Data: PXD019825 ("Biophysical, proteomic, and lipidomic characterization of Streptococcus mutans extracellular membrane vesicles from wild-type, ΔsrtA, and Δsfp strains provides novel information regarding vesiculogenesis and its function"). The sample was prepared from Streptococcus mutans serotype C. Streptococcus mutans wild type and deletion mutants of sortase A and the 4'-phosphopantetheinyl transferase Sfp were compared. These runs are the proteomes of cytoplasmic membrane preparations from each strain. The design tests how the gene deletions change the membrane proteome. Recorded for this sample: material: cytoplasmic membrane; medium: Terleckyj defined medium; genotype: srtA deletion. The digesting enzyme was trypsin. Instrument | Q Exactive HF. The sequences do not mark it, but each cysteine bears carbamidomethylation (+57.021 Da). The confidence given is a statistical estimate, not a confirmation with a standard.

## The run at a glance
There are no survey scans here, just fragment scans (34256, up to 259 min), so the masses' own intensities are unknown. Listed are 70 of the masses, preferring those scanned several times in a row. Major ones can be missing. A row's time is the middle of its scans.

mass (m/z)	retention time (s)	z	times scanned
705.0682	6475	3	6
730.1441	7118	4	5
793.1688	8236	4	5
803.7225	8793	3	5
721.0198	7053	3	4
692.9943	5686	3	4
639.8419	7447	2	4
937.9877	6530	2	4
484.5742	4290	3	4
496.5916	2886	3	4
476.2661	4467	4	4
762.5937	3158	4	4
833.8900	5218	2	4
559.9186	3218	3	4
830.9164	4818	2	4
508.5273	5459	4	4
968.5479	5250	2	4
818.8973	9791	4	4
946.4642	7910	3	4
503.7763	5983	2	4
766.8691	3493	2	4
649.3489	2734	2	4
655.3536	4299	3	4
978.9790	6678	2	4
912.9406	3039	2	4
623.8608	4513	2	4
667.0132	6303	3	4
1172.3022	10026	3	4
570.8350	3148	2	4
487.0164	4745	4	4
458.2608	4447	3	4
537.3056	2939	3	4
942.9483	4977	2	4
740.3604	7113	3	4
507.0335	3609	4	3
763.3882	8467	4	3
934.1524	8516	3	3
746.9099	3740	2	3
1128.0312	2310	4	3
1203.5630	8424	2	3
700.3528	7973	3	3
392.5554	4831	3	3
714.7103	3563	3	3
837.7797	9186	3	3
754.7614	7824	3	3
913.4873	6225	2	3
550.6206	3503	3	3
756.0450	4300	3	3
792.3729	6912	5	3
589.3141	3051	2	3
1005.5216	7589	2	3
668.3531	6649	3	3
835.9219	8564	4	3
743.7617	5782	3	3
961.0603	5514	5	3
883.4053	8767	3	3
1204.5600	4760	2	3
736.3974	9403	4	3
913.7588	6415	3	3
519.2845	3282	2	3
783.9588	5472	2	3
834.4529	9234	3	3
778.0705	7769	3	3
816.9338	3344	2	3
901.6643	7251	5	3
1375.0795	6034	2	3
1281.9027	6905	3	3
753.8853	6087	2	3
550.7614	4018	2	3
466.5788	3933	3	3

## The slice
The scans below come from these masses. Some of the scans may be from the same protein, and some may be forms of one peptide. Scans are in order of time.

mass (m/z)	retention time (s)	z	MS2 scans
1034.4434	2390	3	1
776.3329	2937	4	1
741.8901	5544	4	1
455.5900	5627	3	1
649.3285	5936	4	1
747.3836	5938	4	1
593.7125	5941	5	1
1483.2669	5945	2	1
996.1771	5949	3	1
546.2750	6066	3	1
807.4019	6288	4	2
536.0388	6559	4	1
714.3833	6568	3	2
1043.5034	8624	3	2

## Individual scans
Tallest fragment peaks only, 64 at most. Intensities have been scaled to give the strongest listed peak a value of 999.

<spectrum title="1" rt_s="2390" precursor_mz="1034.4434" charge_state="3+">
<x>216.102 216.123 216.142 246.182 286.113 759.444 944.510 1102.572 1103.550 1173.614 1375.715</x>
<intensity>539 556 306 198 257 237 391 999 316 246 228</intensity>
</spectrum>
Matched peaks: 246.182 is y2 +VK, 759.444 is y7, 944.510 is y9 +AN, 1102.572 is y11 +GT, 1173.614 is y12 +A, 286.113 is b3 +NGN
Rank 1: NGNYDTGDDASDETASNSNAGTANANSQIVK
Confidence in the match: 0.60
Runners-up: none

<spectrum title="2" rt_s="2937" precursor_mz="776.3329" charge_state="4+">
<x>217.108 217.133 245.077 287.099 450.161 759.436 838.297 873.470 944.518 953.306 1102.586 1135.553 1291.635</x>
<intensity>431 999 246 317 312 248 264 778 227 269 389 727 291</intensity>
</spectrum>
Matched peaks: 759.436 is y7, 873.470 is y8 +N, 944.518 is y9 +A, 1102.586 is y11 +GT, 287.099 is b3 +N(deam)GN, 450.161 is b4 +Y, 953.306 is b9, 245.077 is DE internal
Rank 1: N(deam)GNYDTGDDASDETASNSNAGTANANSQIVK
Confidence in the match: 0.80
Runners-up: NGN(deam)YDTGDDASDETASNSNAGTANANSQIVK, probability 0.05
Localization is not certain.

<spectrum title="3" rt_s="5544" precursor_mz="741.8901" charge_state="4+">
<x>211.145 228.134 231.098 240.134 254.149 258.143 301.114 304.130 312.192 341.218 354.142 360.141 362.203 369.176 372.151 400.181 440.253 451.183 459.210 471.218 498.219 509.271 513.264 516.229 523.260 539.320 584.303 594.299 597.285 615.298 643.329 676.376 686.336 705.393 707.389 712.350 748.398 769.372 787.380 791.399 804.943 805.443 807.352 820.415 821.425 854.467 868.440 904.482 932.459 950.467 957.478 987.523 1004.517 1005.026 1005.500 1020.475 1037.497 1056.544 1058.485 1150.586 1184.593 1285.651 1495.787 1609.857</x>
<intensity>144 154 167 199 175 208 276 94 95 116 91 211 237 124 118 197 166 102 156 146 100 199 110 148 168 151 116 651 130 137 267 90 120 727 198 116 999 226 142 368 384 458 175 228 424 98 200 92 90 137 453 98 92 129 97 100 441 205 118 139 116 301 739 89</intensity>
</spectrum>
Matched peaks: 362.203 is y3 +SQK, 509.271 is y4 +F, 705.393 is y6 +PV, 820.415 is y7 +D, 1056.544 is y9 +VH, 1184.593 is y10 +Q, 1285.651 is y11 +T, 643.329 is y11²⁺, 1495.787 is y13 +PI, 748.398 is y13²⁺, 804.943 is y14²⁺ +L, 854.467 is y15²⁺ +V, 1004.517 is y18²⁺ +DGQ, 258.143 is b3 +GVT, 516.229 is b5 +EE, 615.298 is b6 +V, 686.336 is b7 +A, 787.380 is b8 +T, 957.478 is b10 +VA, 240.134 is b3-H2O, 369.176 is b4-H2O, 498.219 is b5-H2O, 597.285 is b6-H2O, 769.372 is b8-H2O, 868.440 is b9-H2O, 211.145 is LP internal, 228.134 is QV internal, 231.098 is TE internal, 301.114 is DGQ internal, 312.192 is PIT internal, 341.218 is QVL internal, 360.141 is TEE internal, 372.151 is ADGQ internal, 400.181 is DGQV internal, 459.210 is VTEE internal, 539.320 is PITQV internal, 676.376 is PITQVH internal, 805.443 is y14²⁺ M+1, 1005.026 is y18²⁺ M+1
Rank 1: GVTEEVATVADGQVLPITQVHDPVFSQK
Confidence in the match: 0.99
Runners-up: none
Probably co-isolated: YSAEIQDPATLSENIANAYR, 3+, precursor 742.69. Ions: 451.183 is b4, 523.260 is y4, 594.299 is y5, 807.352 is b7, 821.425 is y7, 950.467 is y8, 1037.497 is y9, 1150.586 is y10

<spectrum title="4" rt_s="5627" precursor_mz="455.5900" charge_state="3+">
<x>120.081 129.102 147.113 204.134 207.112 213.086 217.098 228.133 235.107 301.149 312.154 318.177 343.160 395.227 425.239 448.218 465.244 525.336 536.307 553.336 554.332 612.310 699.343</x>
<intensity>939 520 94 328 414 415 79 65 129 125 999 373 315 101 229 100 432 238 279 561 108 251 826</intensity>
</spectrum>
Matched peaks: 147.113 is y1 +K, 204.134 is y2 +G, 318.177 is y3 +N, 465.244 is y4 +F, 612.310 is y5 +F, 699.343 is y6 +S, 553.336 is b5, 129.102 is y1-H2O, 301.149 is y3-NH3, 448.218 is y4-NH3, 536.307 is b5-NH3, 525.336 is a5, 207.112 is SF-CO internal, 213.086 is PD internal, 217.098 is SF-H2O internal, 235.107 is SF internal, 312.154 is PDV internal, 425.239 is LPDV internal, 120.081 is imm F
Rank 1: KLPDVLSFFNGK
Confidence in the match: 0.99
Runners-up: none

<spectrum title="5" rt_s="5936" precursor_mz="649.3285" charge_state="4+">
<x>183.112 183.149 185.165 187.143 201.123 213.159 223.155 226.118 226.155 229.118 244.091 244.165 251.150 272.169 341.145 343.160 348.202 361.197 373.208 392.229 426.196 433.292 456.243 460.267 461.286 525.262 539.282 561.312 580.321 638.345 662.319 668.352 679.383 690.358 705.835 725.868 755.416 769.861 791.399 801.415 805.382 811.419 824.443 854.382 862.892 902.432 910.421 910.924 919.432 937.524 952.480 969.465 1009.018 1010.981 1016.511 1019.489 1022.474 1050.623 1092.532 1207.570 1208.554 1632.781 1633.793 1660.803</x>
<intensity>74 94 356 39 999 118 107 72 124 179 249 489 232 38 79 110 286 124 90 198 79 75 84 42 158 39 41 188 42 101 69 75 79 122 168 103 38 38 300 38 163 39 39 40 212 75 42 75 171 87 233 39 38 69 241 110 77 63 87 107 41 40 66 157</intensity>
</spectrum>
Matched peaks: -
Rank 1: unknown

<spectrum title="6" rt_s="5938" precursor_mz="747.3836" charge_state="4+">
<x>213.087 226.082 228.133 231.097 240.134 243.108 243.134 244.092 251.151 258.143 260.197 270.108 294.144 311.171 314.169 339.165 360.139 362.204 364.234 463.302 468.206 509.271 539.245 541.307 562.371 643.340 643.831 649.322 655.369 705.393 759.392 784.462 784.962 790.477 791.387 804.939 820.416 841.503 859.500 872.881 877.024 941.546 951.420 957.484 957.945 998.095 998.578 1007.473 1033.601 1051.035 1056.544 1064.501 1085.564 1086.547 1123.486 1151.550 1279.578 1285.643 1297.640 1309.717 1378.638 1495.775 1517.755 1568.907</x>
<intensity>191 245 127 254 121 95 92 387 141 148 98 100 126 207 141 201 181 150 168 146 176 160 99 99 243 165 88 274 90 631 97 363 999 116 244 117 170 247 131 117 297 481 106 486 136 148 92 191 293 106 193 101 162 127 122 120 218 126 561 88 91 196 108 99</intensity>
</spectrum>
Matched peaks: 362.204 is y3 +SQK, 509.271 is y4 +F, 705.393 is y6 +PV, 820.416 is y7 +D, 1056.544 is y9 +VH, 1285.643 is y11 +TQ, 1495.775 is y13 +PI, 804.939 is y14²⁺ +L, 1051.035 is y19²⁺, 258.143 is b3 +GVT, 957.484 is b10, 1279.578 is b13 +D(na)GQ, 1378.638 is b14 +V, 240.134 is b3-H2O, 360.139 is TEE internal
Rank 1: GVTEEVATVADGQVLPITQVHDPVFSQK + a sodium ion in place of a proton (+21.982 Da) (site open)
Confidence in the match: 0.40
Runners-up: none

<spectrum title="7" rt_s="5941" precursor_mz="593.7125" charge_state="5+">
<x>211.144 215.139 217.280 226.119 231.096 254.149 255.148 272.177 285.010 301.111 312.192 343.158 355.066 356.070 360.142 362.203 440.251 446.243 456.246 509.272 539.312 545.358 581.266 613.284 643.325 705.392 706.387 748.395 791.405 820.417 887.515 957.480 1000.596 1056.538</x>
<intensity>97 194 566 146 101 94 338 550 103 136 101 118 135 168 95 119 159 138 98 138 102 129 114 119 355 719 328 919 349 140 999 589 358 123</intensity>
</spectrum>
The same neutral mass as scan 3, in a different charge state, but 7 min later. Recurring here: that scan's b10, y3, y4, y6, y7, y9, y11²⁺ and y13²⁺.
Matched peaks: 362.203 is y3 +SQK, 509.272 is y4 +F, 705.392 is y6 +PV, 820.417 is y7 +D, 1056.538 is y9 +VH, 643.325 is y11²⁺ +TQ, 748.395 is y13²⁺ +PI, 957.480 is b10, 301.111 is DGQ internal, 312.192 is PIT internal, 343.158 is VADG internal, 440.251 is PITQ internal
Rank 1: GVTEEVATVADGQVLPITQVHDPVFSQK
Confidence in the match: 0.90
Runners-up: none

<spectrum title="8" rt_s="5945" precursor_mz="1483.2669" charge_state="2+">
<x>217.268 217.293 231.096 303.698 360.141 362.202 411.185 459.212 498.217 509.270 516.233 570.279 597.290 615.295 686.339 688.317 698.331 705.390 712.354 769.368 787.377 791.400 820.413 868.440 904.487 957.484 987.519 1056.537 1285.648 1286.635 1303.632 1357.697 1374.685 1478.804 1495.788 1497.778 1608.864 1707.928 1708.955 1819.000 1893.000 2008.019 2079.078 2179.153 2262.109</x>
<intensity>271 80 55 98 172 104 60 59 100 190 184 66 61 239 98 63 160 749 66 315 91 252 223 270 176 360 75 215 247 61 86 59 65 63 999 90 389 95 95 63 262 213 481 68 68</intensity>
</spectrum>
Matched peaks: 362.202 is y3 +SQK, 509.270 is y4 +F, 705.390 is y6 +PV, 820.413 is y7 +D, 1056.537 is y9 +VH, 1285.648 is y11 +TQ, 1495.788 is y13 +PI, 1608.864 is y14 +L, 1707.928 is y15 +V, 1893.000 is y17 +GQ, 2008.019 is y18 +D, 2079.078 is y19 +A, 516.233 is b5, 615.295 is b6 +V, 686.339 is b7 +A, 787.377 is b8 +T, 957.484 is b10 +VA, 1819.000 is y16-NH3, 498.217 is b5-H2O, 597.290 is b6-H2O, 769.368 is b8-H2O, 868.440 is b9-H2O, 231.096 is TE internal, 360.141 is TEE internal
Rank 1: GVTEEVATVADGQVLPITQVHDPVFSQK as its M+1 isotope
Confidence in the match: 0.99
Runners-up: none

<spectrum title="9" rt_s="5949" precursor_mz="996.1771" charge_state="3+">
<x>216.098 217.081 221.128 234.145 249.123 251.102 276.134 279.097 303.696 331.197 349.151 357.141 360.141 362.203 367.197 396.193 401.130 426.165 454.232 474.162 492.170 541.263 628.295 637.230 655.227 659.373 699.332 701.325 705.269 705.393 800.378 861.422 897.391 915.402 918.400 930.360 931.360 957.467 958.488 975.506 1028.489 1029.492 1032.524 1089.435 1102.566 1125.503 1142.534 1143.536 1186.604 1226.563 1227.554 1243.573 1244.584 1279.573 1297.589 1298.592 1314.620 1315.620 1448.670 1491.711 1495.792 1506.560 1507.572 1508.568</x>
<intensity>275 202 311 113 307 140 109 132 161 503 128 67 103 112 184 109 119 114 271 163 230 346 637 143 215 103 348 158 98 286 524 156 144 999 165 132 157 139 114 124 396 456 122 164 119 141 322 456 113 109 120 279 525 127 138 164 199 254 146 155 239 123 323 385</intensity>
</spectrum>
Matched peaks: 362.203 is y3 +SQK, 705.393 is y6 +PVF, 957.467 is y8 +HD, 1495.792 is y13, 1186.604 is y22²⁺, 1279.573 is b13, 1491.711 is b15 +VL
Rank 1: GVTEEVATVADGQVLPITQVHDPVFSQK and a sodium ion in place of a proton (+21.982 Da), position not fixed by the fragments
Confidence in the match: 0.30
Runners-up: none

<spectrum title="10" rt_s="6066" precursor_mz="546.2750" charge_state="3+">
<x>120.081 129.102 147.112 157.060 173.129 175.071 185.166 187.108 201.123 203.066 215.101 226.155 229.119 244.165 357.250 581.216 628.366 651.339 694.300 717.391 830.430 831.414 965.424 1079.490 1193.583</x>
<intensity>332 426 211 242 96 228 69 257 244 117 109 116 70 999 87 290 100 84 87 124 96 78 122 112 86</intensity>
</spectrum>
Matched peaks: 147.112 is y1 +K, 244.165 is y2 +P, 357.250 is y3 +I, 628.366 is y6 +GVD, 830.430 is y8 +DS, 203.066 is b2 +SD, 581.216 is b5 +IQD(na), 694.300 is b6 +L, 129.102 is y1-H2O, 226.155 is y2-H2O, 175.071 is a2, 187.108 is VD-CO internal, 201.123 is DI-CO internal, 215.101 is VD internal, 229.119 is DI internal
Rank 1: SDIQDLLDSGVDIPK with a sodium ion in place of a proton (+21.982 Da); the site is not settled
Confidence in the match: 0.90
Runners-up: none

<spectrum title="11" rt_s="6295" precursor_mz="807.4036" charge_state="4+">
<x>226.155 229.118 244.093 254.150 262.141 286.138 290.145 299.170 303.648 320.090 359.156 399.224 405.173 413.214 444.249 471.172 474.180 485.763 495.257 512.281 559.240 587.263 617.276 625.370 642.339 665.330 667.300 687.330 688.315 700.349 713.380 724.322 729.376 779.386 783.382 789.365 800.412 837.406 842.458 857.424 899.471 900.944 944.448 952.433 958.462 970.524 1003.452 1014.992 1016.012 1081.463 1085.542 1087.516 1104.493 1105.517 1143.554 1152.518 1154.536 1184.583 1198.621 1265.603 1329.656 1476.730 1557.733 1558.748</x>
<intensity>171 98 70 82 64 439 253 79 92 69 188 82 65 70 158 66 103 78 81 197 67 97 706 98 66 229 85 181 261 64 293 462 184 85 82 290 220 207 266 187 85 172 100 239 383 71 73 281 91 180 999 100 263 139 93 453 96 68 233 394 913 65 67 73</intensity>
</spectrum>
Matched peaks: 262.141 is y2 +DK, 617.276 is y5 +PEE, 688.315 is y6 +A, 789.365 is y7 +T, 1003.452 is y9 +DV, 1104.493 is y10 +T, 1329.656 is y12 +PK, 665.330 is y12²⁺, 779.386 is y14²⁺ +DI, 857.424 is y16²⁺ +GV, 900.944 is y17²⁺ +S, 958.462 is y18²⁺ +D, 1014.992 is y19²⁺ +L, 286.138 is b3 +ADV, 399.224 is b4 +L, 729.376 is b7 +KSD, 842.458 is b8 +I, 970.524 is b9 +Q, 485.763 is b9²⁺, 1085.542 is b10 +D, 1198.621 is b11 +L, 1184.583 is y22-NH3²⁺, 299.170 is b6-NH3²⁺, 413.214 is b8-NH3²⁺, 226.155 is PK internal, 229.118 is DI internal, 244.093 is QD internal, 359.156 is DSGV internal, 471.172 is PEED internal
Rank 1: ADVLKSDIQDLLDSGVDIPKTDVTAPEEDK
Confidence in the match: 0.90
Runners-up: none

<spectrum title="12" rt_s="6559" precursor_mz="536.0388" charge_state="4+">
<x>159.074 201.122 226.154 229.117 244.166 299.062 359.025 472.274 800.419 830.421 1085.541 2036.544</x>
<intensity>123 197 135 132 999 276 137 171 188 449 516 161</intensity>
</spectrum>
Relative to scan 10, this peptide measures about 504.32 Da heavier. Recurring here: that scan's y2 and y8. Moved by the same mass: scan 10's b5 to 1085.541 (b10 here).
Matched peaks: 244.166 is y2 +PK, 472.274 is y4 +DI, 830.421 is y8, 1085.541 is b10, 226.154 is y2-H2O, 159.074 is a2, 201.122 is DI-CO internal, 229.117 is DI internal
Rank 1: ADVLKSDIQDLLDSGVDIPK
Confidence in the match: 0.60
Runners-up: none

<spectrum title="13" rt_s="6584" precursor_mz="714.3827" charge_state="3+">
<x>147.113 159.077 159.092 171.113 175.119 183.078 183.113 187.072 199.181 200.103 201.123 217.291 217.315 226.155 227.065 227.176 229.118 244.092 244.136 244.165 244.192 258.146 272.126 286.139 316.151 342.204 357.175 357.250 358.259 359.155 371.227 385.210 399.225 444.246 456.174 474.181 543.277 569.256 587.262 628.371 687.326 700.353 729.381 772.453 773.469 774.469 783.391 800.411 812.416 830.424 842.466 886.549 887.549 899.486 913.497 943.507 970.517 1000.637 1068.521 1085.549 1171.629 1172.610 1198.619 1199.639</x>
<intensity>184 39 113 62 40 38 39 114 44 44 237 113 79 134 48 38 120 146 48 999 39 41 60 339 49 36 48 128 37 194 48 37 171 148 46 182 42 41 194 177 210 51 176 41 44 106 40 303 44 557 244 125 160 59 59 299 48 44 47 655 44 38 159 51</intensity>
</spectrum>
Relative to scan 11, the neutral mass is about 1085.46 Da lighter. Shared peaks include that scan's b3, b4, b7, b8, b9, b10 and b11.
Matched peaks: 147.113 is y1 +K, 244.165 is y2 +P, 357.250 is y3 +I, 628.371 is y6 +GVD, 830.424 is y8 +DS, 943.507 is y9 +L, 1171.629 is y11 +DL, 187.072 is b2 +AD, 286.139 is b3 +V, 399.225 is b4 +L, 729.381 is b7 +KSD, 842.466 is b8 +I, 970.517 is b9 +Q, 1085.549 is b10 +D, 543.277 is b10²⁺, 1198.619 is b11 +L, 226.155 is y2-H2O, 812.416 is y8-H2O, 1068.521 is b10-NH3, 159.077 is a2, 258.146 is a3, 371.227 is a4, 199.181 is LL-CO internal, 201.123 is DI-CO internal, 227.176 is LL internal, 229.118 is DI internal, 244.092 is QD internal, 272.126 is GVD internal, 316.151 is SDI internal, 342.204 is DLL internal, 357.175 is DIQ internal, 359.155 is DSGV internal, 385.210 is GVDI internal, 444.246 is LKSD internal
Rank 1: ADVLKSDIQDLLDSGVDIPK
Confidence in the match: 0.99
Runners-up: none

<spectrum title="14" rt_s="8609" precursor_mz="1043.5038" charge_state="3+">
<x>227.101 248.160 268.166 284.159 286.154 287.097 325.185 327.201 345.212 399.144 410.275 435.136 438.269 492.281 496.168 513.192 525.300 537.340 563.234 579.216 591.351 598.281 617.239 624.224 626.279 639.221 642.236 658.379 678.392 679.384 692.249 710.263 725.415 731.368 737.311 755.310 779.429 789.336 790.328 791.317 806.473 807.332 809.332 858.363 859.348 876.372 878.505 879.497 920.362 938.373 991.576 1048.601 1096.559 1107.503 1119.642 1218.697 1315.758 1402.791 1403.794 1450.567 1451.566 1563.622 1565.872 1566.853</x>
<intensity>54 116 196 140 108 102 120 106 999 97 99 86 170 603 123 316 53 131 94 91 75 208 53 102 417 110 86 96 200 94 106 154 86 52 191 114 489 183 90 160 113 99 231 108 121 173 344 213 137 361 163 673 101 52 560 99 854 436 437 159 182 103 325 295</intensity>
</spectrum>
Matched peaks: 248.160 is y2 +TK, 345.212 is y3 +P, 492.281 is y4 +F, 591.351 is y5 +V, 678.392 is y6 +S, 779.429 is y7 +T, 878.505 is y8 +V, 991.576 is y9 +L, 1048.601 is y10 +G, 1119.642 is y11 +A, 1218.697 is y12 +V, 1315.758 is y13 +P, 658.379 is y13²⁺, 1402.791 is y14 +S, 1565.872 is y15 +Y, 435.136 is b4, 639.221 is b6 +GF, 710.263 is b7 +A, 809.332 is b8 +V, 938.373 is b9 +E, 1450.567 is b14, 1563.622 is b15 +I, 327.201 is y3-H2O, 692.249 is b7-H2O, 791.317 is b8-H2O, 920.362 is b9-H2O, 227.101 is EP internal, 268.166 is PVA internal, 284.159 is SPV internal, 287.097 is N(deam)GN internal, 325.185 is PVAG internal, 438.269 is PVAGL internal, 513.192 is PEN(deam)GN internal, 537.340 is PVAGLV internal, 626.279 is PEN(deam)GNI internal, 1403.794 is y14 M+1, 1451.566 is b14 M+1
Rank 1: MMGDGFAVEPEN(deam)GNIYSPVAGLVTSVFPTK
Confidence in the match: 0.75
Runners-up: MMGDGFAVEPENGN(deam)IYSPVAGLVTSVFPTK, probability 0.20
Localization is not certain.

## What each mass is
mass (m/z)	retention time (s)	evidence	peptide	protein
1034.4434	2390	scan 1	NGNYDTGDDASDETASNSNAGTANANSQIVK (uncertain)	PTS transporter subunit EIIC (A0AAX1K1K8), if the peptide is right
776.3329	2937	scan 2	N(deam)GNYDTGDDASDETASNSNAGTANANSQIVK (site uncertain)	PTS transporter subunit EIIC (A0AAX1K1K8)
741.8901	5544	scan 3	GVTEEVATVADGQVLPITQVHDPVFSQK	PTS transporter subunit EIIC (A0AAX1K1K8)
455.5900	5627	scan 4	KLPDVLSFFNGK	PTS transporter subunit EIIC (A0AAX1K1K8)
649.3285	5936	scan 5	no label	-
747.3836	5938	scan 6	GVTEEVATVADGQVLPITQVHDPVFSQK with a sodium ion in place of a proton (+21.982 Da) (unlocalised) (only a guess)	PTS transporter subunit EIIC (A0AAX1K1K8), if the peptide is right
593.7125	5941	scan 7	GVTEEVATVADGQVLPITQVHDPVFSQK	PTS transporter subunit EIIC (A0AAX1K1K8)
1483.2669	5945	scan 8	GVTEEVATVADGQVLPITQVHDPVFSQK as its M+1 isotope	PTS transporter subunit EIIC (A0AAX1K1K8)
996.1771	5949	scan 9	GVTEEVATVADGQVLPITQVHDPVFSQK and a sodium ion in place of a proton (+21.982 Da), position not fixed by the fragments (only a guess)	PTS transporter subunit EIIC (A0AAX1K1K8), if the peptide is right
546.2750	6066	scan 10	SDIQDLLDSGVDIPK, carrying a sodium ion in place of a proton (+21.982 Da) at an undetermined site	PTS transporter subunit EIIC (A0AAX1K1K8)
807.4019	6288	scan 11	ADVLKSDIQDLLDSGVDIPKTDVTAPEEDK	a variant or close relative of PTS transporter subunit EIIC (A0AAX1K1K8)
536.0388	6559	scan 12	ADVLKSDIQDLLDSGVDIPK (uncertain)	PTS transporter subunit EIIC (A0AAX1K1K8), if the peptide is right
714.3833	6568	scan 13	ADVLKSDIQDLLDSGVDIPK	PTS transporter subunit EIIC (A0AAX1K1K8)
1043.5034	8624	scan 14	MMGDGFAVEPEN(deam)GNIYSPVAGLVTSVFPTK (site uncertain)	PTS transporter subunit EIIC (A0AAX1K1K8)

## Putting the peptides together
- Scans 2, 3, 4, 7, 8, 10, 11, 13 and 14: 7 peptides of PTS transporter subunit EIIC (IGS65_007030, A0AAX1K1K8) or of its close relatives. Scans 1, 6, 9 and 12 may belong here too.